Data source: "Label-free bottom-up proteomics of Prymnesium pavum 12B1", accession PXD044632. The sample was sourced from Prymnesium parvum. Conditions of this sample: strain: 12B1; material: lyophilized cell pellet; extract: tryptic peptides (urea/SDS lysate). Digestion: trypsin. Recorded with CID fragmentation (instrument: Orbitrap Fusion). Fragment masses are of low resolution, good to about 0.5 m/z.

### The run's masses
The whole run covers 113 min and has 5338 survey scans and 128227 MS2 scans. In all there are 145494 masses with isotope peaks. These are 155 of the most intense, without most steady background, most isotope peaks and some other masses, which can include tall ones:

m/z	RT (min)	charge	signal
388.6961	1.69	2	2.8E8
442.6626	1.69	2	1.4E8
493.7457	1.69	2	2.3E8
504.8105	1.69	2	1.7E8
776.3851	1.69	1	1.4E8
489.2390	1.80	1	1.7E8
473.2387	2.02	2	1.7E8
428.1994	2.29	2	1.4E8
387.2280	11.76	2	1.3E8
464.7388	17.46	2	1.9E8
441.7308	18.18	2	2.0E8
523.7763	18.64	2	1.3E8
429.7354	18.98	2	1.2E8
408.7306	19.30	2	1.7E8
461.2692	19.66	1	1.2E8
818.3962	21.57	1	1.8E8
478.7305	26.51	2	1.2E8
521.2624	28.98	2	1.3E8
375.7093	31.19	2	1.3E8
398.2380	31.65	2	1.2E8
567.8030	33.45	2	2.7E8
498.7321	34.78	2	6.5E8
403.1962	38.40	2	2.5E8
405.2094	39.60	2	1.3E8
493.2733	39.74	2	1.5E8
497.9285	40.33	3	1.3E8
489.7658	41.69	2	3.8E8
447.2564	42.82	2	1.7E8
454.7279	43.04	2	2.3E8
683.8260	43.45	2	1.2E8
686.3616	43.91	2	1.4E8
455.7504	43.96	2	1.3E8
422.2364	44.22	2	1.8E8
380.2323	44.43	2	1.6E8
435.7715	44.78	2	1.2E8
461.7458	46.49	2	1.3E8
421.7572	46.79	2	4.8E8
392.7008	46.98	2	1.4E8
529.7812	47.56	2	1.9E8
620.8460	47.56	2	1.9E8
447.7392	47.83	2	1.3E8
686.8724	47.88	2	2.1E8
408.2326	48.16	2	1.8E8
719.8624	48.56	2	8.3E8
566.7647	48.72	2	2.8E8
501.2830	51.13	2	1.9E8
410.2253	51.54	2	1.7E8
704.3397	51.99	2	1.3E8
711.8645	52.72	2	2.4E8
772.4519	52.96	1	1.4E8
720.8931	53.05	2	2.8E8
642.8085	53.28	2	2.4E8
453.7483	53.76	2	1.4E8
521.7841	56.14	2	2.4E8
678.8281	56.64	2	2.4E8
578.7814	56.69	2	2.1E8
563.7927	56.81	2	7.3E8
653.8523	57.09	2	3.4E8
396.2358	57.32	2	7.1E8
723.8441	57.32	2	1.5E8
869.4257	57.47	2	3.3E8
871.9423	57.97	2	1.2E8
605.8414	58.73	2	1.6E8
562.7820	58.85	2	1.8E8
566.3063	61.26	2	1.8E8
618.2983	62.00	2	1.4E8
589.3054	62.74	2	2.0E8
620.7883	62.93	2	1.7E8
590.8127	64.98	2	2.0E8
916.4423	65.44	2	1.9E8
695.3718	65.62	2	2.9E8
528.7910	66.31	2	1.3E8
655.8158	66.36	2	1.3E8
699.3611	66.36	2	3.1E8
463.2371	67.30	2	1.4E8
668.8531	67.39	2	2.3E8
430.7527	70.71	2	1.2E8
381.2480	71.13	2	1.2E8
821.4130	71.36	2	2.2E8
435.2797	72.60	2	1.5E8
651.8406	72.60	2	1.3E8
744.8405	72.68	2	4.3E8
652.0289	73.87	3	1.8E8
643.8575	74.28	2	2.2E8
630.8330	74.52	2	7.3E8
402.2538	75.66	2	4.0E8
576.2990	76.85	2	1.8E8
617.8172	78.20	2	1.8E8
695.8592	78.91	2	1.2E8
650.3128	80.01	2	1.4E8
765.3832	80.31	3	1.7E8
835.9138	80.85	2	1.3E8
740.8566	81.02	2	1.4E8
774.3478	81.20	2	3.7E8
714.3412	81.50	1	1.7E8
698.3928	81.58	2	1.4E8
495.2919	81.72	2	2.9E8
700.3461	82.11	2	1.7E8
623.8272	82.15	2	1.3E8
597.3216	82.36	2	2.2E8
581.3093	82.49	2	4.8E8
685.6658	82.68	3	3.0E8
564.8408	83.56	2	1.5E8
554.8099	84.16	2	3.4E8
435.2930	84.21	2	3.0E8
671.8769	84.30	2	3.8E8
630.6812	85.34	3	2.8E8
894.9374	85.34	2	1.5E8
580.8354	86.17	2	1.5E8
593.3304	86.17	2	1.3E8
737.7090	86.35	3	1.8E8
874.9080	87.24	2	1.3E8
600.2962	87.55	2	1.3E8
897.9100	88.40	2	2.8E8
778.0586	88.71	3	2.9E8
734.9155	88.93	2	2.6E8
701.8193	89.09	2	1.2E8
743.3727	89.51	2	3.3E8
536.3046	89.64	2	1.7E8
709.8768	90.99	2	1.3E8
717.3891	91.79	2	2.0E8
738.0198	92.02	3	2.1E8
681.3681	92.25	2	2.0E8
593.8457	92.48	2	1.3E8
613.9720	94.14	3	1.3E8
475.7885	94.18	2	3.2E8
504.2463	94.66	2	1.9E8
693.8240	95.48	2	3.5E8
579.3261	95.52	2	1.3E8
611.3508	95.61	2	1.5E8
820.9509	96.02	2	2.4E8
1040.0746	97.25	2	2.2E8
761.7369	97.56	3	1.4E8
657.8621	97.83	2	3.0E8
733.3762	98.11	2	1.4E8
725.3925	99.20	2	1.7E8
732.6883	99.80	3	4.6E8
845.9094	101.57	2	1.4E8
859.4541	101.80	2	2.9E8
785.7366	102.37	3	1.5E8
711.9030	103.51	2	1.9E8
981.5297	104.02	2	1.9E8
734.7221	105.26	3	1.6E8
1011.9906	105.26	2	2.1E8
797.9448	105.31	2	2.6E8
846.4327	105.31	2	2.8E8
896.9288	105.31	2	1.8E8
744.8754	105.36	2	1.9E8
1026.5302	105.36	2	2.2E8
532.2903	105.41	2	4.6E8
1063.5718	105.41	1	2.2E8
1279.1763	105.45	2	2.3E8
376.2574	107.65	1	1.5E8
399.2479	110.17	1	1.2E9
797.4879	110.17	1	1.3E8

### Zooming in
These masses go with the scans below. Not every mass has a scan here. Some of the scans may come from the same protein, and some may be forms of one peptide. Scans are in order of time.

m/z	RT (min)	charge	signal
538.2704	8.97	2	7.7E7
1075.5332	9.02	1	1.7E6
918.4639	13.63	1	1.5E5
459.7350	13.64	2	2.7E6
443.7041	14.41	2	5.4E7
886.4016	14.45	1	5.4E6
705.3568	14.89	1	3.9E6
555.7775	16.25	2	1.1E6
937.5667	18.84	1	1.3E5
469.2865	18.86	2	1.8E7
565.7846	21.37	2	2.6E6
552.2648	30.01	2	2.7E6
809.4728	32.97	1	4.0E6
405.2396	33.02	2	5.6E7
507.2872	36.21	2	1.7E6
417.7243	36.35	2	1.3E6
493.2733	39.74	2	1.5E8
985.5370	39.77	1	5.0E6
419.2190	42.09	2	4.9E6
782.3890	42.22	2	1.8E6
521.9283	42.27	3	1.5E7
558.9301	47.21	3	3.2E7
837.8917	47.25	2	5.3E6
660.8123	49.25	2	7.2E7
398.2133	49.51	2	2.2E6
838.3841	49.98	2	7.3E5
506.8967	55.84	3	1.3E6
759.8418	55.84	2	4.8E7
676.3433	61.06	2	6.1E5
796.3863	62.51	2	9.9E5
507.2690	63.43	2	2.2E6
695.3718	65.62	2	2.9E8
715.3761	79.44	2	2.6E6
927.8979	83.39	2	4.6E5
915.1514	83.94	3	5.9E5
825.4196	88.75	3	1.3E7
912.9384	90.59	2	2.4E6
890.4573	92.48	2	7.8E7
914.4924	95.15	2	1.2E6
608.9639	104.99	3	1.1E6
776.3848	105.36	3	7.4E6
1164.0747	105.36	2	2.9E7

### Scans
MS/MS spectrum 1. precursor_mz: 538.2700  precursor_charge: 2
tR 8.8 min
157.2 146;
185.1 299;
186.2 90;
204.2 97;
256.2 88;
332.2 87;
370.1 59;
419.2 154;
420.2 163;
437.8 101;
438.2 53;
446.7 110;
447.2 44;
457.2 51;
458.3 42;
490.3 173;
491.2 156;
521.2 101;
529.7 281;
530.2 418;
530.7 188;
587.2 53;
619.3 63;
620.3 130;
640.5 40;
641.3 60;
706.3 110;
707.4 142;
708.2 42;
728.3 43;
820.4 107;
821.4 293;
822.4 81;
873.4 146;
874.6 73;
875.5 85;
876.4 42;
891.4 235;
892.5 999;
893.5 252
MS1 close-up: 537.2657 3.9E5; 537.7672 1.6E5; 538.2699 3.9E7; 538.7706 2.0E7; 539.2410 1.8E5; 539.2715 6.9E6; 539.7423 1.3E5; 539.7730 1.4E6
Sequences that fit:
- AIANSEASQGK: 99%
Protein: Fructose-bisphosphate aldolase (AB1Y20_009812, A0AB34K5M0)
Matched peaks: 157.2 -> a2+, 185.1 -> b2+, 204.2 -> y2+, 256.2 -> b3+, 332.2 -> y3+, 370.1 -> b4+, 419.2 -> y4+, 446.7 -> y9++, 457.2 -> b5+, 490.3 -> y5+, 530.2 -> parent-NH3++, 619.3 -> y6+, 706.3 -> y7+, 820.4 -> y8+, 873.4 -> y9-H2O+, 874.6 -> y9-H2O+ isotope, 891.4 -> y9+

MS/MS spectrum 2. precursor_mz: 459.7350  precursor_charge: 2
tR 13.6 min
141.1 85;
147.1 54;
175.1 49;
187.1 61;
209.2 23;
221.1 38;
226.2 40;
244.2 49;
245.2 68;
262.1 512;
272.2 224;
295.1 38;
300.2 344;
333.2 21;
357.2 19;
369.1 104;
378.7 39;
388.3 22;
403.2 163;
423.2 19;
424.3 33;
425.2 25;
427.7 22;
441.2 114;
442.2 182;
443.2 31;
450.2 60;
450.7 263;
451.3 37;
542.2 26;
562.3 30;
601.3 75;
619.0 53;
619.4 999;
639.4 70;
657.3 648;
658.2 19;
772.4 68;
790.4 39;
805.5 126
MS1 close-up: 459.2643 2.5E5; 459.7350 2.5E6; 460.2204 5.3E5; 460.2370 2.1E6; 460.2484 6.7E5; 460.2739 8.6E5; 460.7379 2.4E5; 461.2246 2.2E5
Sequences that fit:
- IWGGKDDK: 99%
Protein: Fructose-bisphosphate aldolase (AB1Y20_009812, A0AB34K5M0)
Matched peaks: 147.1 -> y1+, 245.2 -> y2-NH3+, 262.1 -> y2+, 272.2 -> a2+, 300.2 -> b2+, 357.2 -> b3+, 403.2 -> y7++, 450.7 -> parent-H2O++, 542.2 -> b5+, 562.3 -> y5+, 601.3 -> y6-H2O+, 619.4 -> y6+, 639.4 -> b6-H2O+, 657.3 -> b6+, 658.2 -> b6+ isotope, 772.4 -> b7+, 805.5 -> y7+

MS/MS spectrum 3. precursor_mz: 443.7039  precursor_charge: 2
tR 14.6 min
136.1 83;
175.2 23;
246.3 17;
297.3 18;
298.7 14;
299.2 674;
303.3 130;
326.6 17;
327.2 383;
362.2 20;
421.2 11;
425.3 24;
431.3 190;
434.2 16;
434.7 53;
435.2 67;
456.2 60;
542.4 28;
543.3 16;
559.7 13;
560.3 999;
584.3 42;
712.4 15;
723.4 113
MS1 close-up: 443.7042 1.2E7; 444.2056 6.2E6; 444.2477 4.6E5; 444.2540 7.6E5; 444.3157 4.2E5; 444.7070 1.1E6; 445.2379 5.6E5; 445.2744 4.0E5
Sequences that fit:
- YYEQGAR: 99%
Protein: Fructose-bisphosphate aldolase (AB1Y20_009812, A0AB34K5M0)
Matched peaks: 175.2 -> y1+, 246.3 -> y2+, 299.2 -> a2+, 303.3 -> y3+, 327.2 -> b2+, 362.2 -> y6++, 431.3 -> y4+, 434.7 -> parent-H2O++, 456.2 -> b3+, 542.4 -> y5-H2O+, 560.3 -> y5+, 584.3 -> b4+, 712.4 -> b6+, 723.4 -> y6+

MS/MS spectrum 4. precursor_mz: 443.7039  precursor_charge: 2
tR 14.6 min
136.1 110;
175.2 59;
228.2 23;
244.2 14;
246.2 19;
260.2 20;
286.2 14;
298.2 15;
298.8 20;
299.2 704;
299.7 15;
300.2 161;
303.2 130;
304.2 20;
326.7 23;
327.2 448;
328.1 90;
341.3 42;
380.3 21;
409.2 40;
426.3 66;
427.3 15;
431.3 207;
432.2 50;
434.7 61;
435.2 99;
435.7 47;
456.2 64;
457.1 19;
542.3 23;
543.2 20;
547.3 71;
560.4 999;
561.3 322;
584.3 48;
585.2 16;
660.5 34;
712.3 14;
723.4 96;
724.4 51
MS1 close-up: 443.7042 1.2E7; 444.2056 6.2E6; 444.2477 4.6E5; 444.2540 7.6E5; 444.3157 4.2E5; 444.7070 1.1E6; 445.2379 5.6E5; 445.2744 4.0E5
Same precursor as scan 3 and at about the same time. Shared peaks include that scan's b4+, b6+, y1+, y2+, y3+, y4+, y5+ and y6+.
Sequences that fit:
- YYEQGAR: 99%
Protein: Fructose-bisphosphate aldolase (AB1Y20_009812, A0AB34K5M0)
Matched peaks: 175.2 -> y1+, 228.2 -> y2-H2O+, 246.2 -> y2+, 299.2 -> a2+, 303.2 -> y3+, 327.2 -> b2+, 431.3 -> y4+, 432.2 -> y4+ isotope, 434.7 -> parent-H2O++, 456.2 -> b3+, 457.1 -> b3+ isotope, 542.3 -> y5-H2O+, 560.4 -> y5+, 561.3 -> y5+ isotope, 584.3 -> b4+, 585.2 -> b4+ isotope, 712.3 -> b6+, 723.4 -> y6+, 724.4 -> y6+ isotope

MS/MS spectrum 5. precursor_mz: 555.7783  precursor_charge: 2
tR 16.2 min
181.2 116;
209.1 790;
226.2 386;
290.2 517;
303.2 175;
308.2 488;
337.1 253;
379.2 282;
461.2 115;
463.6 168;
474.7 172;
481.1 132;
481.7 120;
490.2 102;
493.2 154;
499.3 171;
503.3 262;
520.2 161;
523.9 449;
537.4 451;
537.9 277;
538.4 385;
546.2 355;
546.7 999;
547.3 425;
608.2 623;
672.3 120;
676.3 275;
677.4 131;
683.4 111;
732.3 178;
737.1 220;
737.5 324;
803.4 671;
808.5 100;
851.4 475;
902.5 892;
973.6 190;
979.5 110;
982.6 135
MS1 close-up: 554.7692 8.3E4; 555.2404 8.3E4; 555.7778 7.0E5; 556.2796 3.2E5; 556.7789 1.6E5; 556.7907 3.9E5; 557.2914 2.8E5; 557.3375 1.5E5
Sequences that fit:
- HAVAGGDENKL: 99%
Protein: Hypoxanthine phosphoribosyltransferase (AB1Y20_008214, A0AB34IWJ2)
Matched peaks: 181.2 -> a2+, 209.1 -> b2+, 290.2 -> b3-H2O+, 308.2 -> b3+, 379.2 -> b4+, 490.2 -> b10++, 493.2 -> b6+, 503.3 -> y4+, 546.7 -> parent-H2O++, 608.2 -> b7+, 732.3 -> y7+, 803.4 -> y8+, 851.4 -> b9+, 902.5 -> y9+, 973.6 -> y10+, 979.5 -> b10+

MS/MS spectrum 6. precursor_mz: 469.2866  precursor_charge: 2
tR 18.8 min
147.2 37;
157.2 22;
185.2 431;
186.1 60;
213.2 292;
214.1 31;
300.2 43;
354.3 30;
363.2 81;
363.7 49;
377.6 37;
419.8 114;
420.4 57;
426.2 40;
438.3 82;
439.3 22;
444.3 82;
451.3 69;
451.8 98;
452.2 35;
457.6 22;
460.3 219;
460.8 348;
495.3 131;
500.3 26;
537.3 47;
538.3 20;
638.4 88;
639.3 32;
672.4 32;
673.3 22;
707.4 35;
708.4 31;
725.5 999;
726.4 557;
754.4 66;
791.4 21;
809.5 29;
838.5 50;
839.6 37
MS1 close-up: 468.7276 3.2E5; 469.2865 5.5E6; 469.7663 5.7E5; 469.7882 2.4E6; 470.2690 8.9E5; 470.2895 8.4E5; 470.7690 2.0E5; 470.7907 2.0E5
Sequences that fit:
- VLSTVYKK: 99%
Protein: Fructose-bisphosphate aldolase (AB1Y20_009812, A0AB34K5M0)
Matched peaks: 147.2 -> y1+, 185.2 -> a2+, 213.2 -> b2+, 300.2 -> b3+, 363.2 -> y6++, 419.8 -> y7++, 438.3 -> y3+, 439.3 -> y3+ isotope, 460.3 -> parent-H2O++, 500.3 -> b5+, 537.3 -> y4+, 538.3 -> y4+ isotope, 638.4 -> y5+, 639.3 -> y5+ isotope, 707.4 -> y6-H2O+, 725.5 -> y6+, 726.4 -> y6+ isotope, 791.4 -> b7+, 838.5 -> y7+

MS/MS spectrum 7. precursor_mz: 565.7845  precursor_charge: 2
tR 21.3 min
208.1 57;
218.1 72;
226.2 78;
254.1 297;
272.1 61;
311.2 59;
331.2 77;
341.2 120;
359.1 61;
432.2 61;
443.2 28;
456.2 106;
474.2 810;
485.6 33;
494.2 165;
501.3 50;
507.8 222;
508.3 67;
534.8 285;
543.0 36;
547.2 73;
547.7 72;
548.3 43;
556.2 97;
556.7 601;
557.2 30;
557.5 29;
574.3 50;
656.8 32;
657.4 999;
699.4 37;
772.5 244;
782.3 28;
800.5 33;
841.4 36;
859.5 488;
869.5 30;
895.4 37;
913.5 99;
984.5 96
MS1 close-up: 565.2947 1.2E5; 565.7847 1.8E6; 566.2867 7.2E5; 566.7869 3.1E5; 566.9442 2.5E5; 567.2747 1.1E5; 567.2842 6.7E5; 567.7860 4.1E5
Sequences that fit:
- (fo)-DKSDPQTIAK: 85%
- something else: 15%
Protein: Fructose-bisphosphate aldolase (AB1Y20_009812, A0AB34K5M0)
Matched peaks: 218.1 -> y2+, 254.1 -> b2-H2O+, 272.1 -> b2+, 341.2 -> b3-H2O+, 359.1 -> b3+, 432.2 -> y4+, 456.2 -> b4-H2O+, 474.2 -> b4+, 494.2 -> y9++, 556.7 -> parent-H2O++, 657.4 -> y6+, 699.4 -> b6+, 772.5 -> y7+, 782.3 -> b7-H2O+, 800.5 -> b7+, 841.4 -> y8-H2O+, 859.5 -> y8+, 895.4 -> b8-H2O+, 913.5 -> b8+, 984.5 -> b9+

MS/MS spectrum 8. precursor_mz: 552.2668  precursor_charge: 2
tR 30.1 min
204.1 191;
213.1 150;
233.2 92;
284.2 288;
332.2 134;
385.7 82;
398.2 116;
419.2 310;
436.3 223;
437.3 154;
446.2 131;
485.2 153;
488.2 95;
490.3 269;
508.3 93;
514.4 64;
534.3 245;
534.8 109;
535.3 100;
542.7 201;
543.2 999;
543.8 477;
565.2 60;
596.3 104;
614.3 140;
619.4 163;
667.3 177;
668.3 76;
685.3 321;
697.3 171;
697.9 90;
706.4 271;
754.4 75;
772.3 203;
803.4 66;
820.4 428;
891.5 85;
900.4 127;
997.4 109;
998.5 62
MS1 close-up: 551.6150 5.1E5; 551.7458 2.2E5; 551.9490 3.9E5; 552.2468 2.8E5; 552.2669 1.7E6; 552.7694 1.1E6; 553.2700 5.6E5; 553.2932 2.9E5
Relative to scan 1, this peptide measures about 27.99 Da heavier. Recurring here: that scan's y3+, y4+, y5+, y6+, y7+, y8+, y9+ and y9++. Moved by the same mass: that scan's b2+ to 213.1, b3+ to 284.2, b4+ to 398.2, b5+ to 485.2.
Sequences that fit:
- (fo)-AIANSEASQGK: 90%
Protein: Fructose-bisphosphate aldolase (AB1Y20_009812, A0AB34K5M0)
Matched peaks: 204.1 -> y2+, 213.1 -> b2+, 284.2 -> b3+, 332.2 -> y3+, 398.2 -> b4+, 419.2 -> y4+, 446.2 -> y9++, 485.2 -> b5+, 490.3 -> y5+, 543.2 -> parent-H2O++, 596.3 -> b6-H2O+, 614.3 -> b6+, 619.4 -> y6+, 667.3 -> b7-H2O+, 685.3 -> b7+, 706.4 -> y7+, 754.4 -> b8-H2O+, 772.3 -> b8+, 803.4 -> y8-NH3+, 820.4 -> y8+, 891.5 -> y9+, 900.4 -> b9+

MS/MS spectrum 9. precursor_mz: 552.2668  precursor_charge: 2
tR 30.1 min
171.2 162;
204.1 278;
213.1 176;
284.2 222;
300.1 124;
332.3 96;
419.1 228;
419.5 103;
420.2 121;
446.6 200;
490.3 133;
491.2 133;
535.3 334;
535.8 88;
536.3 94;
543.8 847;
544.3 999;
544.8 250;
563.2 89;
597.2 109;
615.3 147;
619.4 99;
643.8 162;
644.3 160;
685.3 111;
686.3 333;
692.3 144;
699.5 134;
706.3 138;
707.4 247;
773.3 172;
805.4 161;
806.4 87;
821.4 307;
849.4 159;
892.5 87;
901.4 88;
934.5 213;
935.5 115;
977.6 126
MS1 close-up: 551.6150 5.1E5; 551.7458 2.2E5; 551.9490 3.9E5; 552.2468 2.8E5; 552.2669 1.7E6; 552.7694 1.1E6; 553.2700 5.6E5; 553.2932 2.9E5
Same precursor as scan 8 and at about the same time. Recurring here: scan 8's b3+, b7+, y2+, y3+, y4+, y5+, y6+ and y7+.
Sequences that fit:
- (fo)-AIANSEASQGK: 80%
- something else: 20%
Protein: Fructose-bisphosphate aldolase (AB1Y20_009812, A0AB34K5M0), if the peptide is right
Matched peaks: 204.1 -> y2+, 213.1 -> b2+, 284.2 -> b3+, 332.3 -> y3+, 419.1 -> y4+, 490.3 -> y5+, 543.8 -> parent-H2O++, 597.2 -> b6-NH3+, 619.4 -> y6+, 685.3 -> b7+, 706.3 -> y7+

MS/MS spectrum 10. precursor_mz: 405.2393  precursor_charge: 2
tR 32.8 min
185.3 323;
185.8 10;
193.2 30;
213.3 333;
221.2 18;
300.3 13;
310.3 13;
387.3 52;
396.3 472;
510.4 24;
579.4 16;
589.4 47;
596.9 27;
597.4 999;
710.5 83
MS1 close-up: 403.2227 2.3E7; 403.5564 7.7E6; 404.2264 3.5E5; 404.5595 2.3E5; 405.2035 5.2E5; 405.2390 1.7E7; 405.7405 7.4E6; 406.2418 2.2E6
Compared with scan 6, this peptide measures about 128.09 Da lighter. Shared peaks include that scan's b2+ and b3+. Shifted by that mass: scan 6's y3+ to 310.3 (y2+ here), y5+ to 510.4 (y4+ here), y6+ to 597.4 (y5+ here), y7+ to 710.5 (y6+ here).
Sequences that fit:
- VLSTVYK: 99%
Protein: Fructose-bisphosphate aldolase (AB1Y20_009812, A0AB34K5M0)
Matched peaks: 185.3 -> a2+, 213.3 -> b2+, 300.3 -> b3+, 310.3 -> y2+, 396.3 -> parent-H2O++, 510.4 -> y4+, 579.4 -> y5-H2O+, 597.4 -> y5+, 710.5 -> y6+

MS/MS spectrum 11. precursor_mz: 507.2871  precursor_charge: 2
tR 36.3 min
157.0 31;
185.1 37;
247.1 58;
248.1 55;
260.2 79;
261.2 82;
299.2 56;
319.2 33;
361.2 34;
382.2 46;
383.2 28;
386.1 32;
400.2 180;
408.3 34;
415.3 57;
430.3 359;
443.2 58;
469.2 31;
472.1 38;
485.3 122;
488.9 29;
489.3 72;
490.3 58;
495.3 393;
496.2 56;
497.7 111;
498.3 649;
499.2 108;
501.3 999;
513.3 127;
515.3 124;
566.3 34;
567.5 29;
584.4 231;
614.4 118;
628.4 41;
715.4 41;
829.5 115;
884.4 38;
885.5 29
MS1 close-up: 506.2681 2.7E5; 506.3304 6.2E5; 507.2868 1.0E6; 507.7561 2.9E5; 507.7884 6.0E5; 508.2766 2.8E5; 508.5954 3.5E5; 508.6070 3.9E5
Sequences that fit:
- AINTLAPASR: 99%
Protein: RNA helicase (AB1Y20_004326, A0AB34IXT6)
Matched peaks: 185.1 -> b2+, 299.2 -> b3+, 382.2 -> b4-H2O+, 400.2 -> b4+, 415.3 -> y8++, 430.3 -> y4+, 485.3 -> a5+, 495.3 -> b5-H2O+, 498.3 -> parent-H2O++, 501.3 -> y5+, 513.3 -> b5+, 566.3 -> b6-H2O+, 584.4 -> b6+, 614.4 -> y6+, 715.4 -> y7+, 829.5 -> y8+

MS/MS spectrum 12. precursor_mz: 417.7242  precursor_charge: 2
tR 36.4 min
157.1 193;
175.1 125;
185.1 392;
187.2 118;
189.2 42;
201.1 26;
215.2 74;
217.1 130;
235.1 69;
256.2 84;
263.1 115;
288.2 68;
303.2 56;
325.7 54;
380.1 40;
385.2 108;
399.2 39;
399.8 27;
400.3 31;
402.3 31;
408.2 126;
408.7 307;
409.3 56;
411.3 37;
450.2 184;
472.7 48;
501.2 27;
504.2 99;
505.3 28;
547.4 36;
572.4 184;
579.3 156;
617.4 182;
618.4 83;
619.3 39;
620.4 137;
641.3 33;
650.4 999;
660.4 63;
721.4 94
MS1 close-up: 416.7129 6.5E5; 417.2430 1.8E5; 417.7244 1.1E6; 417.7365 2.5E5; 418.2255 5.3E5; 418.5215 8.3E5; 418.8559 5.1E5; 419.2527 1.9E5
Sequences that fit:
- LAAEFQR: 99%
Protein: RNA helicase (AB1Y20_004326, A0AB34IXT6)
Matched peaks: 157.1 -> a2+ or y1-H2O+, 175.1 -> y1+, 185.1 -> b2+, 256.2 -> b3+, 303.2 -> y2+, 325.7 -> y5++, 385.2 -> b4+, 408.7 -> parent-H2O++, 450.2 -> y3+, 579.3 -> y4+, 650.4 -> y5+, 660.4 -> b6+, 721.4 -> y6+

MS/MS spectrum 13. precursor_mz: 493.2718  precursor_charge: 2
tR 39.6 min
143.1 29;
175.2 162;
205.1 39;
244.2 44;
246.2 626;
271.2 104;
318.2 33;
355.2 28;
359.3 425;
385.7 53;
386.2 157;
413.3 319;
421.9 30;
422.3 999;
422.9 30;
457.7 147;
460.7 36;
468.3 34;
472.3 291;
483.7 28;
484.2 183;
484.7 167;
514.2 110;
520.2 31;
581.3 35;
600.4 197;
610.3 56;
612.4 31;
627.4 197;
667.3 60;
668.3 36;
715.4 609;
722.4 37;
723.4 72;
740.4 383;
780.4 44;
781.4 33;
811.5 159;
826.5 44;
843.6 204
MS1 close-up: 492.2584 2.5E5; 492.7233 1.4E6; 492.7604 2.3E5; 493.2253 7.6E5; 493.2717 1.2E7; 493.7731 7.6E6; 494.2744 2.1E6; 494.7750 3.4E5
Sequences that fit:
- AAQDQLLAR: 99%
Protein: Fructose-bisphosphate aldolase (AB1Y20_009812, A0AB34K5M0)
Matched peaks: 143.1 -> b2+, 175.2 -> y1+, 246.2 -> y2+, 271.2 -> b3+, 359.3 -> y3+, 386.2 -> b4+, 413.3 -> y7-H2O++, 422.3 -> y7++, 457.7 -> y8++, 472.3 -> y4+, 484.2 -> parent-H2O++, 514.2 -> b5+, 600.4 -> y5+, 610.3 -> b6-NH3+, 627.4 -> b6+, 715.4 -> y6+, 722.4 -> b7-H2O+, 723.4 -> b7-NH3+, 740.4 -> b7+, 811.5 -> b8+, 826.5 -> y7-NH3+, 843.6 -> y7+

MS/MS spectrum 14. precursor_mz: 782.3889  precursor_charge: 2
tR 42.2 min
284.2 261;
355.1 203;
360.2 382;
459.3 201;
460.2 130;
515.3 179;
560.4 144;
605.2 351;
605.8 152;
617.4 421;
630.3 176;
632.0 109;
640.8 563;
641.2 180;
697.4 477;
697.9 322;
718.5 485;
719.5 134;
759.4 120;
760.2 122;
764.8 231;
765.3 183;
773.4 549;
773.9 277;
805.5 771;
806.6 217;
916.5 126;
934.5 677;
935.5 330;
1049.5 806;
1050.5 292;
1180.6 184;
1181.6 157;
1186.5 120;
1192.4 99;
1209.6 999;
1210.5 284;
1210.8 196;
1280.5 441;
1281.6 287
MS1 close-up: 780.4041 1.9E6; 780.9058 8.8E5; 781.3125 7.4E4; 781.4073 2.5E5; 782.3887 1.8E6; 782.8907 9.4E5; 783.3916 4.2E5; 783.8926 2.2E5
Sequences that fit:
- GLLAC(cam)DESTGTVGKR: 99%
Protein: Fructose-bisphosphate aldolase (AB1Y20_009812, A0AB34K5M0)
Matched peaks: 284.2 -> b3+, 355.1 -> b4+, 360.2 -> y3+, 459.3 -> y4+, 515.3 -> b5+, 560.4 -> y5+, 605.2 -> y11++, 617.4 -> y6+, 630.3 -> b6+, 632.0 -> y12-H2O++, 640.8 -> y12++, 697.4 -> y13++, 718.5 -> y7+, 719.5 -> y7+ isotope, 759.4 -> b7+, 773.4 -> parent-H2O++, 805.5 -> y8+, 806.6 -> y8+ isotope, 916.5 -> y9-H2O+, 934.5 -> y9+, 935.5 -> y9+ isotope, 1049.5 -> y10+, 1050.5 -> y10+ isotope, 1186.5 -> b12-H2O+, 1209.6 -> y11+, 1210.5 -> y11+ isotope, 1280.5 -> y12+, 1281.6 -> y12+ isotope

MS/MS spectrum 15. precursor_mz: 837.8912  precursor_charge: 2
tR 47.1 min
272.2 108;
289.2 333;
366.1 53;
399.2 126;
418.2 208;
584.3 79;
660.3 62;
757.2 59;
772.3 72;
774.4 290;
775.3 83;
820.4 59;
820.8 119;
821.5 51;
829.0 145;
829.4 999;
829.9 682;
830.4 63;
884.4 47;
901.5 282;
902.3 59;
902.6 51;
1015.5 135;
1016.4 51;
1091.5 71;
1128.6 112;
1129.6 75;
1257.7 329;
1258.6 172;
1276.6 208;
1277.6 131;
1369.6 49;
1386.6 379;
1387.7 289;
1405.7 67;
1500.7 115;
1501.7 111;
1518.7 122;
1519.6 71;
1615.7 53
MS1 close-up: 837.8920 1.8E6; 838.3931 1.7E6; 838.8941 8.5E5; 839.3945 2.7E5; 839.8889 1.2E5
Sequences that fit:
- RLEANGMENIEENR: 99%
Protein: Fructose-bisphosphate aldolase (AB1Y20_009812, A0AB34K5M0)
Matched peaks: 272.2 -> y2-NH3+, 289.2 -> y2+, 399.2 -> b3+, 418.2 -> y3+, 584.3 -> b5+, 660.3 -> y5+, 757.2 -> y6-NH3+, 772.3 -> b7+, 774.4 -> y6+, 775.3 -> y6+ isotope, 829.0 -> parent-H2O++, 884.4 -> b8-NH3+, 901.5 -> b8+, 1015.5 -> b9+, 1091.5 -> y9+, 1128.6 -> b10+, 1129.6 -> b10+ isotope, 1257.7 -> b11+, 1276.6 -> y11+, 1277.6 -> y11+ isotope, 1369.6 -> b12-NH3+, 1386.6 -> b12+, 1387.7 -> b12+ isotope, 1405.7 -> y12+, 1500.7 -> b13+, 1518.7 -> y13+, 1519.6 -> y13+ isotope

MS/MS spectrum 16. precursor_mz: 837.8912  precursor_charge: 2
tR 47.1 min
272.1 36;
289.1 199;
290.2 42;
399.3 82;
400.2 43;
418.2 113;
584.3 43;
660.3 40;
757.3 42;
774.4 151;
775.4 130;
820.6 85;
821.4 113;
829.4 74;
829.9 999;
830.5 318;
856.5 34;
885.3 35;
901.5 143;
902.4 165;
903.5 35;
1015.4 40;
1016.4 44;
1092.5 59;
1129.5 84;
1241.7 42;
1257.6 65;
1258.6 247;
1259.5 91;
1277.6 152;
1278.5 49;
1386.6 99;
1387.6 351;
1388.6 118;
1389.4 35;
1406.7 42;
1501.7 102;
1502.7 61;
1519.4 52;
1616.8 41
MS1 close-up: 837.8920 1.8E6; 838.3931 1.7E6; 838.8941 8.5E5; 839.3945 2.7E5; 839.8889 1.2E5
The same precursor as scan 15 and at about the same time. The peaks in common include that scan's b8+, b9+, b11+, b12+, y2+, y3+, y5+ and y6+.
Sequences that fit:
- RLEANGMENIEENR: 99%
Protein: Fructose-bisphosphate aldolase (AB1Y20_009812, A0AB34K5M0)
Matched peaks: 272.1 -> y2-NH3+, 289.1 -> y2+, 399.3 -> b3+, 418.2 -> y3+, 584.3 -> b5+, 660.3 -> y5+, 757.3 -> y6-NH3+, 774.4 -> y6+, 885.3 -> y7-H2O+, 901.5 -> b8+, 1015.4 -> b9+, 1016.4 -> y8-H2O+, 1257.6 -> b11+, 1258.6 -> y11-H2O+, 1386.6 -> b12+, 1387.6 -> y12-H2O+, 1501.7 -> y13-NH3+, 1502.7 -> y13-NH3+ isotope

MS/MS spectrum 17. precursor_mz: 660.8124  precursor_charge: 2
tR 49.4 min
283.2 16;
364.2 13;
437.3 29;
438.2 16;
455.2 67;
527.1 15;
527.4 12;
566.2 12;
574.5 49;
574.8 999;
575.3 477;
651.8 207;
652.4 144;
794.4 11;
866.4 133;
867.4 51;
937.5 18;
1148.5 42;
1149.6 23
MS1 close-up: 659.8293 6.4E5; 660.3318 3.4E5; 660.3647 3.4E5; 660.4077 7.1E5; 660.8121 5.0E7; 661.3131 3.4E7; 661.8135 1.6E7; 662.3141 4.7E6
Sequences that fit:
- ATPNAPEIYC(cam)GK: 90%
Protein: Fructose-bisphosphate aldolase (AB1Y20_009812, A0AB34K5M0)
Matched peaks: 364.2 -> y3+, 437.3 -> b5-H2O+, 455.2 -> b5+, 574.8 -> y10++, 651.8 -> parent-H2O++, 794.4 -> b8+, 866.4 -> y7+, 867.4 -> y7+ isotope, 1148.5 -> y10+, 1149.6 -> y10+ isotope

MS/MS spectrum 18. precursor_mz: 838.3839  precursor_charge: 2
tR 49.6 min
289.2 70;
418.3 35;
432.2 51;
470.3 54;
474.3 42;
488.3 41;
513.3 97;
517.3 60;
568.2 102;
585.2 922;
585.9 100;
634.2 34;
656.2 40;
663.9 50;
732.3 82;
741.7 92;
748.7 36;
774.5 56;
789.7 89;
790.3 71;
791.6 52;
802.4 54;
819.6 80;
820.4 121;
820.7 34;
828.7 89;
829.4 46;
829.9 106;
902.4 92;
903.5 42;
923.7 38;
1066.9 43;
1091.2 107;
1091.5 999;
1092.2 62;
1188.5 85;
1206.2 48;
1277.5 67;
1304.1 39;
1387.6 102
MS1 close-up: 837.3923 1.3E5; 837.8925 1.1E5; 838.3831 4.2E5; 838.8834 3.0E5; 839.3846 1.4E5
Compared with scan 15, this peptide measures about 0.99 Da heavier. Recurring here: that scan's y2+, y3+, y6+ and y9+.
Sequences that fit:
- RLEAN(deam)GMENIEENR: 99%
Protein: Fructose-bisphosphate aldolase (AB1Y20_009812, A0AB34K5M0)
Matched peaks: 289.2 -> y2+, 418.3 -> y3+, 470.3 -> b4+, 568.2 -> b5-NH3+, 585.2 -> b5+, 774.5 -> y6+, 829.4 -> parent-H2O++, 902.4 -> b8+, 1091.5 -> y9+, 1188.5 -> y10-H2O+, 1277.5 -> y11+, 1387.6 -> b12+

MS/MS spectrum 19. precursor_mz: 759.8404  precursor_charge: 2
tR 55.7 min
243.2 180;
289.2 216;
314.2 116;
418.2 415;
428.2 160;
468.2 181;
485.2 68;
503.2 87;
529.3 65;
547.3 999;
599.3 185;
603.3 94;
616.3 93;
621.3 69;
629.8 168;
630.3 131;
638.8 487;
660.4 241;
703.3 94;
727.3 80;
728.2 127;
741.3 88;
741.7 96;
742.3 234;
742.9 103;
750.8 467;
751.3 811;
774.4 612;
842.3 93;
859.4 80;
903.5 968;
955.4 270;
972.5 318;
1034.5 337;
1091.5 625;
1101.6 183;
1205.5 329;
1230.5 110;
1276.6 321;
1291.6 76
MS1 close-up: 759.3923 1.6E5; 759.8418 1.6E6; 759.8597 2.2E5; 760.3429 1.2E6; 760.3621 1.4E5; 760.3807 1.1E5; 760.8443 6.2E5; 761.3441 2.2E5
Compared with scan 15, the neutral mass is about 156.10 Da lighter. The peaks in common include scan 15's y2+, y3+, y5+, y6+, y9+ and y11+. Shifted by that mass: that scan's b3+ to 243.2 (b2+ here), b5+ to 428.2 (b4+ here), b7+ to 616.3 (b6+ here), b9+ to 859.4 (b8+ here), b10+ to 972.5 (b9+ here).
Sequences that fit:
- LEANGMENIEENR: 99%
Protein: Fructose-bisphosphate aldolase (AB1Y20_009812, A0AB34K5M0)
Matched peaks: 243.2 -> b2+, 289.2 -> y2+, 314.2 -> b3+, 418.2 -> y3+, 428.2 -> b4+, 468.2 -> b5-NH3+, 485.2 -> b5+, 529.3 -> y4-H2O+, 547.3 -> y4+, 599.3 -> b6-NH3+, 603.3 -> y10++, 616.3 -> b6+, 638.8 -> y11++, 660.4 -> y5+, 703.3 -> y12++, 727.3 -> b7-H2O+, 751.3 -> parent-H2O++, 774.4 -> y6+, 842.3 -> b8-NH3+, 859.4 -> b8+, 903.5 -> y7+, 955.4 -> b9-NH3+, 972.5 -> b9+, 1034.5 -> y8+, 1091.5 -> y9+, 1101.6 -> b10+, 1205.5 -> y10+, 1230.5 -> b11+, 1276.6 -> y11+

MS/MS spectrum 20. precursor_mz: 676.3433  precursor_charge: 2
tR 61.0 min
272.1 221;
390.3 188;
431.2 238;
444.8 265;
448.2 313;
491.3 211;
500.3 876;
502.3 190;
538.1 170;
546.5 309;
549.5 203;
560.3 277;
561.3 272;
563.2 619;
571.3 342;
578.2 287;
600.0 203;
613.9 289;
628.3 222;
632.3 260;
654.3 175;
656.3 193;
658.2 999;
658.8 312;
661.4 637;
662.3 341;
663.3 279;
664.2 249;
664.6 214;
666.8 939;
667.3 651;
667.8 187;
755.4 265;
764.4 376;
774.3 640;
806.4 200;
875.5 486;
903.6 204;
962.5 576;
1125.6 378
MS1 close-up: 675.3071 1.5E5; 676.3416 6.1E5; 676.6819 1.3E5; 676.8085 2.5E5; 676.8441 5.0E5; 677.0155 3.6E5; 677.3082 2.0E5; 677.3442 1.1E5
Sequences that fit:
- LLYSTIDDQQR: 99%
Protein: Non-specific serine/threonine protein kinase (AB1Y20_010454, A0AB34IS01)
Matched peaks: 390.3 -> b3+, 431.2 -> y3+, 546.5 -> y4+, 560.3 -> b5-H2O+, 563.2 -> y9++, 578.2 -> b5+, 661.4 -> y5+, 662.3 -> y5+ isotope, 667.3 -> parent-H2O++, 774.3 -> y6+, 806.4 -> b7+, 875.5 -> y7+, 903.6 -> b8-H2O+, 962.5 -> y8+, 1125.6 -> y9+

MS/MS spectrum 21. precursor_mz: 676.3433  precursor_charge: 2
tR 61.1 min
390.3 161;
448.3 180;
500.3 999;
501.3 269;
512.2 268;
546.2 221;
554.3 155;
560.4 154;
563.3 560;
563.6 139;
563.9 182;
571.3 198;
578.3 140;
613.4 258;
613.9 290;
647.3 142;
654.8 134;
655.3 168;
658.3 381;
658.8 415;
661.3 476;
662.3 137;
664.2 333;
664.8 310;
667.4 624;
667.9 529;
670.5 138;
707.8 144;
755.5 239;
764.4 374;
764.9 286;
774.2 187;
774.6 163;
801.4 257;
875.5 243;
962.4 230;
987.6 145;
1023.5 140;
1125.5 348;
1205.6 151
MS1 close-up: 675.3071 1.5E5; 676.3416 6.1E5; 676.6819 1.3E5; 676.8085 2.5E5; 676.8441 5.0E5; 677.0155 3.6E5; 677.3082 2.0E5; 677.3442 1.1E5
The same precursor as scan 20 and at about the same time. Shared peaks include that scan's b5+, y4+, y5+, y6+, y7+, y8+, y9+ and y9++.
Sequences that fit:
- LLYSTIDDQQR: 99%
Protein: Non-specific serine/threonine protein kinase (AB1Y20_010454, A0AB34IS01)
Matched peaks: 390.3 -> b3+, 546.2 -> y4+, 554.3 -> y9-H2O++, 563.3 -> y9++, 578.3 -> b5+, 661.3 -> y5+, 662.3 -> y5+ isotope, 667.4 -> parent-H2O++, 774.2 -> y6+, 875.5 -> y7+, 962.4 -> y8+, 1125.5 -> y9+

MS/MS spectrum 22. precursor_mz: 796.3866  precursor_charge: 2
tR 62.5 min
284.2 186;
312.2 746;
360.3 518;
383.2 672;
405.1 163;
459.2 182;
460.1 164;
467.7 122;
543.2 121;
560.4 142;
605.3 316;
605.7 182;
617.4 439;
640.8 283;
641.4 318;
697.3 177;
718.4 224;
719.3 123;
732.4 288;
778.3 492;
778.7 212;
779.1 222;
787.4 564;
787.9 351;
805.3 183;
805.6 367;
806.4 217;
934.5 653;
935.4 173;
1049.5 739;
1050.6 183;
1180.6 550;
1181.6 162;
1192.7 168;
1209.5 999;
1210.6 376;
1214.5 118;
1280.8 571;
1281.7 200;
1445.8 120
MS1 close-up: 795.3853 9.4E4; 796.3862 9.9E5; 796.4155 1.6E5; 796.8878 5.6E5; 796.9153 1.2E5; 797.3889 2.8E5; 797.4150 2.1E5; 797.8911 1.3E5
Relative to scan 14, this peptide measures about 28.00 Da heavier. Shared peaks include scan 14's y8+, y9+, y10+, y11+, y11++, y12+, y12++ and y13++. Shifted by that mass: that scan's b3+ to 312.2, b4+ to 383.2, b5+ to 543.2.
Sequences that fit:
- (fo)-GLLAC(cam)DESTGTVGKR: 90%
Protein: Fructose-bisphosphate aldolase (AB1Y20_009812, A0AB34K5M0)
Matched peaks: 284.2 -> a3+, 312.2 -> b3+, 360.3 -> y3+, 383.2 -> b4+, 459.2 -> y4+, 467.7 -> y9++, 543.2 -> b5+, 560.4 -> y5+, 605.3 -> y11++, 617.4 -> y6+, 640.8 -> y12++, 697.3 -> y13++, 718.4 -> y7+, 719.3 -> y7+ isotope, 787.9 -> parent-H2O++, 805.6 -> y8+, 934.5 -> y9+, 935.4 -> y9+ isotope, 1049.5 -> y10+, 1050.6 -> y10+ isotope, 1209.5 -> y11+, 1210.6 -> y11+ isotope, 1214.5 -> b12-H2O+, 1280.8 -> y12+, 1281.7 -> y12+ isotope

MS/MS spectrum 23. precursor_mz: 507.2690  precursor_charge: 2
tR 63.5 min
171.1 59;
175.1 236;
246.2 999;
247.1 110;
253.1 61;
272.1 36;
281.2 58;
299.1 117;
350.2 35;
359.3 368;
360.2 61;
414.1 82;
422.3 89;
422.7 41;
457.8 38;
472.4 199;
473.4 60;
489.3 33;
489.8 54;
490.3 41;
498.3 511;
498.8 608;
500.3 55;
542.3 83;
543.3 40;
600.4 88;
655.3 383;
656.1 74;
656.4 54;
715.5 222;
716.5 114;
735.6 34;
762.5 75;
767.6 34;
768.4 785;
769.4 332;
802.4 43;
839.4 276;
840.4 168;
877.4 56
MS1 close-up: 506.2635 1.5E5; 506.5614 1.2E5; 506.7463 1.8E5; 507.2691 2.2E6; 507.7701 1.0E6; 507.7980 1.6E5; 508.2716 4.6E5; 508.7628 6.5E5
Relative to scan 13, this peptide measures about 27.99 Da heavier. Recurring here: that scan's y1+, y2+, y3+, y4+, y5+, y6+, y7++ and y8++. Shifted by that mass: scan 13's b2+ to 171.1, b3+ to 299.1, b4+ to 414.1, b5+ to 542.3, b6+ to 655.3.
Sequences that fit:
- (fo)-AAQDQLLAR: 90%
Protein: Fructose-bisphosphate aldolase (AB1Y20_009812, A0AB34K5M0)
Matched peaks: 171.1 -> b2+, 175.1 -> y1+, 246.2 -> y2+, 281.2 -> b3-H2O+, 299.1 -> b3+, 359.3 -> y3+, 360.2 -> y3+ isotope, 414.1 -> b4+, 422.3 -> y7++, 457.8 -> y8++, 472.4 -> y4+, 473.4 -> y4+ isotope, 498.3 -> parent-H2O++, 542.3 -> b5+, 543.3 -> b5+ isotope, 600.4 -> y5+, 655.3 -> b6+, 656.1 -> b6+ isotope, 715.5 -> y6+, 716.5 -> y6+ isotope, 768.4 -> b7+, 769.4 -> b7+ isotope, 839.4 -> b8+, 840.4 -> b8+ isotope

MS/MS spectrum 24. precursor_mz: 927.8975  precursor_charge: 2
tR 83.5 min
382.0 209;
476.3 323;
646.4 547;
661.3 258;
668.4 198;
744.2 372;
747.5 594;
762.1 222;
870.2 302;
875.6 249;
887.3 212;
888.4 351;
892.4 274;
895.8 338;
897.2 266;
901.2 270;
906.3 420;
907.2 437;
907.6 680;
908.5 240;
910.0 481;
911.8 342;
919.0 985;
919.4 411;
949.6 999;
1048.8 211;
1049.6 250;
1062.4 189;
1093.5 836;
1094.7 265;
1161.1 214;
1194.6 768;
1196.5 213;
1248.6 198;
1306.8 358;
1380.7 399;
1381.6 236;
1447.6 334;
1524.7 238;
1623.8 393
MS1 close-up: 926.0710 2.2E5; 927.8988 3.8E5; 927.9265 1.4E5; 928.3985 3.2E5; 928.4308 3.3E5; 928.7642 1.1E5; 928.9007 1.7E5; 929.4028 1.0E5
Sequences that fit:
- AC(cam)GGEGETWC(cam)TGLDTLK: 99%
Protein: Fructose-bisphosphate aldolase (AB1Y20_009812, A0AB34K5M0)
Matched peaks: 476.3 -> y4+, 646.4 -> y6+, 661.3 -> b7+, 747.5 -> y7+, 892.4 -> y16++, 907.6 -> y8+, 908.5 -> y8+ isotope, 919.0 -> parent-H2O++, 1093.5 -> y9+, 1094.7 -> y9+ isotope, 1194.6 -> y10+, 1248.6 -> b12-H2O+, 1380.7 -> y12+, 1381.6 -> y12+ isotope, 1623.8 -> y15+

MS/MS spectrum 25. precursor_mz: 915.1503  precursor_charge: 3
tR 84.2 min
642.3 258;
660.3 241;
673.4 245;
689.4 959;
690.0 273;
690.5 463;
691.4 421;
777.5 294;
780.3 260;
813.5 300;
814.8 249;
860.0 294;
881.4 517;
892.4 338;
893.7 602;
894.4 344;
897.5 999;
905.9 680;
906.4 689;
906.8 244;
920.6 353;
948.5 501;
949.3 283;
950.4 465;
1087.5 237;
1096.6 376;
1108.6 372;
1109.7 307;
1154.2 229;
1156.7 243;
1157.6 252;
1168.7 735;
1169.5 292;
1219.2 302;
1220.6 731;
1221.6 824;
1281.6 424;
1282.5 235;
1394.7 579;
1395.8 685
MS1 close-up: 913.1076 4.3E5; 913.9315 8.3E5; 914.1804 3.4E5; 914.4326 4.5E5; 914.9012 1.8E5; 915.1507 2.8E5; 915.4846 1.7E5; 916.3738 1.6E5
Sequences that fit:
- LRENGVLLEGSLLKPSM(ox)TVPGVEC(cam)K as its M+1 isotope: 80%
- something else: 20%
Protein: Fructose-bisphosphate aldolase (AB1Y20_009812, A0AB34K5M0), if the peptide is right
Matched peaks: 689.4 -> y6+, 860.0 -> y16++, 1087.5 -> y20++, 1154.2 -> b22++, 1168.7 -> b11+, 1220.6 -> y11+, 1394.7 -> b13+

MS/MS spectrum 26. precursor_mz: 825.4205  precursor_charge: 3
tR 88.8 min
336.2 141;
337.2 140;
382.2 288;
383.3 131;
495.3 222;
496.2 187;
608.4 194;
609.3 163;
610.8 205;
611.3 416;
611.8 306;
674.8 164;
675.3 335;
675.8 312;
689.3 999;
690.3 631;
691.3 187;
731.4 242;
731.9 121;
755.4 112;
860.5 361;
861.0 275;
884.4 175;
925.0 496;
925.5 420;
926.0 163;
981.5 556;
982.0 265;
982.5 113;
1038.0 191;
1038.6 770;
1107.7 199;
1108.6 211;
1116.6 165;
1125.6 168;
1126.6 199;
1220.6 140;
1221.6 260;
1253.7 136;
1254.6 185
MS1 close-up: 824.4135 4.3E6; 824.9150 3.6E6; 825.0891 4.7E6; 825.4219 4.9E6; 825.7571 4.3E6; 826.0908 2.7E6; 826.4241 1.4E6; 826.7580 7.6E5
Sequences that fit: none found

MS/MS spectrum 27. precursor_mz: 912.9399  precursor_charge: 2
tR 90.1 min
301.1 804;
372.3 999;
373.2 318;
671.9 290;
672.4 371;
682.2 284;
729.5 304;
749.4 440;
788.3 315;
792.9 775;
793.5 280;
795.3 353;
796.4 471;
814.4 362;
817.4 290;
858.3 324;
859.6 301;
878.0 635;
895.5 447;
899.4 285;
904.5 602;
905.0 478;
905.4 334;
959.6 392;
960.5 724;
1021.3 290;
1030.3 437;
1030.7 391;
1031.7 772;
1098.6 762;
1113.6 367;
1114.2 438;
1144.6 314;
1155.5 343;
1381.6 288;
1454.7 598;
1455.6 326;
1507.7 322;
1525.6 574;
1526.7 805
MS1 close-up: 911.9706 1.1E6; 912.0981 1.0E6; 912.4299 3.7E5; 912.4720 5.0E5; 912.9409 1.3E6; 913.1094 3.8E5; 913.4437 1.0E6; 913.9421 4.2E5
Sequences that fit:
- YM(ox)EELIATANAMVAPGK: 90%
Protein: Fructose-bisphosphate aldolase (AB1Y20_009812, A0AB34K5M0)
Matched peaks: 301.1 -> y3+, 372.3 -> y4+, 373.2 -> y4+ isotope, 682.2 -> b5+, 795.3 -> b6+, 858.3 -> y9+, 959.6 -> y10+, 1030.3 -> y11+

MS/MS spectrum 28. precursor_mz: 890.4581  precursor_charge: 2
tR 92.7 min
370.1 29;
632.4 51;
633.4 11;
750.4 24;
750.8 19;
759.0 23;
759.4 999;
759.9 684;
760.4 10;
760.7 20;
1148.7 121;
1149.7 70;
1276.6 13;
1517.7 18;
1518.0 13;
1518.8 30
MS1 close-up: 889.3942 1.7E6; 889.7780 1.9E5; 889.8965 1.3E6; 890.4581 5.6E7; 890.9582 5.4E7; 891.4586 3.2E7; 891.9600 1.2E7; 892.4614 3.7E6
Sequences that fit:
- YVPGSQPSIEESLFVK: 60%
- something else: 40%
Protein: Fructose-bisphosphate aldolase (AB1Y20_009812, A0AB34K5M0), if the peptide is right
Matched peaks: 632.4 -> b6+, 633.4 -> b6+ isotope, 750.4 -> y14-H2O++, 759.4 -> y14++, 1148.7 -> y10+, 1149.7 -> y10+ isotope

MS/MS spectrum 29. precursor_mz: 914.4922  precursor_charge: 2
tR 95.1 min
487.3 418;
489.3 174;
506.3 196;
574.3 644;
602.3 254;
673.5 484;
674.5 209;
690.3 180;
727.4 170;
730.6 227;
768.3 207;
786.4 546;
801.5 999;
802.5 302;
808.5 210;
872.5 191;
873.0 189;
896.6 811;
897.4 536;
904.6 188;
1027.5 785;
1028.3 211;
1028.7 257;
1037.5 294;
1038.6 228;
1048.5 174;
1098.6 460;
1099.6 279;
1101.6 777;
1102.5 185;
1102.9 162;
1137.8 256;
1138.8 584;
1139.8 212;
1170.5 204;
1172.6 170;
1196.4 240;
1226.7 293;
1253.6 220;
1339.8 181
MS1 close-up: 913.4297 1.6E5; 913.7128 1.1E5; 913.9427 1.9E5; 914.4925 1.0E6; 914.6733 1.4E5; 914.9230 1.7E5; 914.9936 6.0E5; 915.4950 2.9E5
Sequences that fit:
- LVYILQALPQDSPNEK: 98%
Protein: Non-specific serine/threonine protein kinase (AB1Y20_010454, A0AB34IS01)
Matched peaks: 487.3 -> y4+, 489.3 -> b4+, 574.3 -> y5+, 730.6 -> b6+, 801.5 -> b7+, 802.5 -> b7+ isotope, 808.5 -> y14++, 896.6 -> b8-H2O+, 897.4 -> b8-H2O+ isotope, 1027.5 -> y9+, 1098.6 -> y10+, 1099.6 -> y10+ isotope, 1139.8 -> b10+, 1226.7 -> y11+, 1339.8 -> y12+

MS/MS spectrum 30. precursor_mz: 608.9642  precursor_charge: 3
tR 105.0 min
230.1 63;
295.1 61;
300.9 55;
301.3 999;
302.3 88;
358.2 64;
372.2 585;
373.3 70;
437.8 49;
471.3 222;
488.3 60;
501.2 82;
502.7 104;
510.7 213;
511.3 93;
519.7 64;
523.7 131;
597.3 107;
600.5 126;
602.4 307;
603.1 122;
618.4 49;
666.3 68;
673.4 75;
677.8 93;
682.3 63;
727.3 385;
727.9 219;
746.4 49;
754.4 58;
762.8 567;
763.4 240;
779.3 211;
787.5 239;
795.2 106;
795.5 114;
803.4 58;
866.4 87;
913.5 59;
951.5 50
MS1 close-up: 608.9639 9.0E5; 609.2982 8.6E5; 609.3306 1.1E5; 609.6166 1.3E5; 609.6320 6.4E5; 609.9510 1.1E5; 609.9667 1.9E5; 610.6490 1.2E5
Sequences that fit:
- YMEELIATANAM(ox)VAPGK: 85%
- YM(ox)EELIATANAMVAPGK: 15%
Too few site-determining ions to place the modification firmly.
Protein: Fructose-bisphosphate aldolase (AB1Y20_009812, A0AB34K5M0)
Matched peaks for the leading candidate: 295.1 -> b2+, 301.3 -> y3+, 372.2 -> y4+, 373.3 -> y4+ isotope, 437.8 -> y9++, 471.3 -> y5+, 488.3 -> y10++, 502.7 -> b9-H2O++, 523.7 -> y11++, 603.1 -> parent-H2O+++, 618.4 -> y6+, 666.3 -> b5+, 677.8 -> b12++, 727.3 -> b13++, 762.8 -> b14++, 779.3 -> b6+, 803.4 -> y8+, 951.5 -> b8+

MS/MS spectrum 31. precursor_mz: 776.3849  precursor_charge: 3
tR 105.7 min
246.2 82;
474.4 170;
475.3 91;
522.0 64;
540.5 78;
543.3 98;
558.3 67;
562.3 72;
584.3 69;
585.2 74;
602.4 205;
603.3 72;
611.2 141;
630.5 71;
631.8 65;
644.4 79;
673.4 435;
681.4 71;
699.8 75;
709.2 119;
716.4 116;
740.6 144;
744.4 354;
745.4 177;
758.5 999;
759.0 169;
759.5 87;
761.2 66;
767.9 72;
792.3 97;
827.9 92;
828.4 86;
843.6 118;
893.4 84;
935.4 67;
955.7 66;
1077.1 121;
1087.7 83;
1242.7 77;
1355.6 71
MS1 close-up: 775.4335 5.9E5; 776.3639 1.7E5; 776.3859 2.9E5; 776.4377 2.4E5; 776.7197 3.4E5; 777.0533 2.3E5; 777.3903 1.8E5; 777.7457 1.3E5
Sequences that fit:
- IDVEAGC(cam)PTDLAIEVAAQDLAR: 90%
Protein: Fructose-bisphosphate aldolase (AB1Y20_009812, A0AB34K5M0)
Matched peaks: 246.2 -> y2+, 474.4 -> y4+, 543.3 -> y10++, 584.3 -> y5-H2O+, 602.4 -> y5+, 603.3 -> y5+ isotope, 673.4 -> y6+, 744.4 -> y7+, 792.3 -> b15++ or y15++, 827.9 -> b16++, 843.6 -> y8+, 955.7 -> y9-NH3+, 1077.1 -> b21++, 1242.7 -> b12+, 1355.6 -> b13+

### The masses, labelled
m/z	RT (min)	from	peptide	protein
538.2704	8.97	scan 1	AIANSEASQGK	Fructose-bisphosphate aldolase (A0AB34K5M0)
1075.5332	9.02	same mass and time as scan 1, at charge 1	AIANSEASQGK	Fructose-bisphosphate aldolase (A0AB34K5M0)
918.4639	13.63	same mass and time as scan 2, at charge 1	IWGGKDDK	Fructose-bisphosphate aldolase (A0AB34K5M0)
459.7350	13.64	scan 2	IWGGKDDK	Fructose-bisphosphate aldolase (A0AB34K5M0)
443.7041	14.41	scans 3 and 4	YYEQGAR	Fructose-bisphosphate aldolase (A0AB34K5M0)
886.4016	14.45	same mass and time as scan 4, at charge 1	YYEQGAR	Fructose-bisphosphate aldolase (A0AB34K5M0)
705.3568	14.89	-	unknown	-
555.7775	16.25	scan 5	HAVAGGDENKL	Hypoxanthine phosphoribosyltransferase (A0AB34IWJ2)
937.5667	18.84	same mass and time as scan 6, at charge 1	VLSTVYKK	Fructose-bisphosphate aldolase (A0AB34K5M0)
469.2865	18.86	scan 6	VLSTVYKK	Fructose-bisphosphate aldolase (A0AB34K5M0)
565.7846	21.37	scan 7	(fo)-DKSDPQTIAK	Fructose-bisphosphate aldolase (A0AB34K5M0)
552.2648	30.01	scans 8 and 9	(fo)-AIANSEASQGK	Fructose-bisphosphate aldolase (A0AB34K5M0)
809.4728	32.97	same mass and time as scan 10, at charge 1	VLSTVYK	Fructose-bisphosphate aldolase (A0AB34K5M0)
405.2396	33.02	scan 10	VLSTVYK	Fructose-bisphosphate aldolase (A0AB34K5M0)
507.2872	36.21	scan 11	AINTLAPASR	RNA helicase (A0AB34IXT6)
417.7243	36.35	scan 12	LAAEFQR	RNA helicase (A0AB34IXT6)
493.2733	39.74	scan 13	AAQDQLLAR	Fructose-bisphosphate aldolase (A0AB34K5M0)
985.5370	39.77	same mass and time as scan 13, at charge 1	AAQDQLLAR	Fructose-bisphosphate aldolase (A0AB34K5M0)
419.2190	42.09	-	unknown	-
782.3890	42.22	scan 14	GLLAC(cam)DESTGTVGKR	Fructose-bisphosphate aldolase (A0AB34K5M0)
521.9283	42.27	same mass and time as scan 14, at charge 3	GLLAC(cam)DESTGTVGKR	Fructose-bisphosphate aldolase (A0AB34K5M0)
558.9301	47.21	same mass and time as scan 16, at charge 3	RLEANGMENIEENR	Fructose-bisphosphate aldolase (A0AB34K5M0)
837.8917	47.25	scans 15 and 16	RLEANGMENIEENR	Fructose-bisphosphate aldolase (A0AB34K5M0)
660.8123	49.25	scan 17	ATPNAPEIYC(cam)GK	Fructose-bisphosphate aldolase (A0AB34K5M0)
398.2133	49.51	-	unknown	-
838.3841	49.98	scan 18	RLEAN(deam)GMENIEENR	Fructose-bisphosphate aldolase (A0AB34K5M0)
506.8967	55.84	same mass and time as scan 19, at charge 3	LEANGMENIEENR	Fructose-bisphosphate aldolase (A0AB34K5M0)
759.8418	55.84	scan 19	LEANGMENIEENR	Fructose-bisphosphate aldolase (A0AB34K5M0)
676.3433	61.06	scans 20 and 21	LLYSTIDDQQR	Non-specific serine/threonine protein kinase (A0AB34IS01)
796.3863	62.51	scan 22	(fo)-GLLAC(cam)DESTGTVGKR	Fructose-bisphosphate aldolase (A0AB34K5M0)
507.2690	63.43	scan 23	(fo)-AAQDQLLAR	Fructose-bisphosphate aldolase (A0AB34K5M0)
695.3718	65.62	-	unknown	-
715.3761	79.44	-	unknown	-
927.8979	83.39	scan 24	AC(cam)GGEGETWC(cam)TGLDTLK	Fructose-bisphosphate aldolase (A0AB34K5M0)
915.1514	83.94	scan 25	LRENGVLLEGSLLKPSM(ox)TVPGVEC(cam)K as its M+1 isotope (uncertain)	Fructose-bisphosphate aldolase (A0AB34K5M0), if the peptide is right
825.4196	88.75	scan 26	unknown	-
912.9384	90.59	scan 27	YM(ox)EELIATANAMVAPGK	Fructose-bisphosphate aldolase (A0AB34K5M0)
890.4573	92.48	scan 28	YVPGSQPSIEESLFVK (uncertain)	Fructose-bisphosphate aldolase (A0AB34K5M0), if the peptide is right
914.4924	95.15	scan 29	LVYILQALPQDSPNEK	Non-specific serine/threonine protein kinase (A0AB34IS01)
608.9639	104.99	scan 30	YMEELIATANAM(ox)VAPGK (site uncertain)	Fructose-bisphosphate aldolase (A0AB34K5M0)
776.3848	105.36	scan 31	IDVEAGC(cam)PTDLAIEVAAQDLAR	Fructose-bisphosphate aldolase (A0AB34K5M0)
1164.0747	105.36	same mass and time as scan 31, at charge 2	IDVEAGC(cam)PTDLAIEVAAQDLAR	Fructose-bisphosphate aldolase (A0AB34K5M0)

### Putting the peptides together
- Scans 1, 2, 3, 4, 6, 7, 8, 10, 13, 14, 15, 16, 17, 18, 19, 22, 23, 24, 27, 30 and 31: 14 peptides of Fructose-bisphosphate aldolase (AB1Y20_009812, A0AB34K5M0). These scans cover residues 31-87, 147-163, 169-175, 185-206, 242-249, 275-284, 346-353 and 356-375 of its 395 residues. Scans 9, 25 and 28 may belong here too.
- Scans 11 and 12: 2 peptides of RNA helicase (AB1Y20_004326, A0AB34IXT6). These scans cover residues 272-278 and 318-327 of its 509 residues.
- Scans 20, 21 and 29: 2 peptides of Non-specific serine/threonine protein kinase (AB1Y20_010454, A0AB34IS01). These scans cover residues 675-690 and 1780-1790 of its 2250 residues.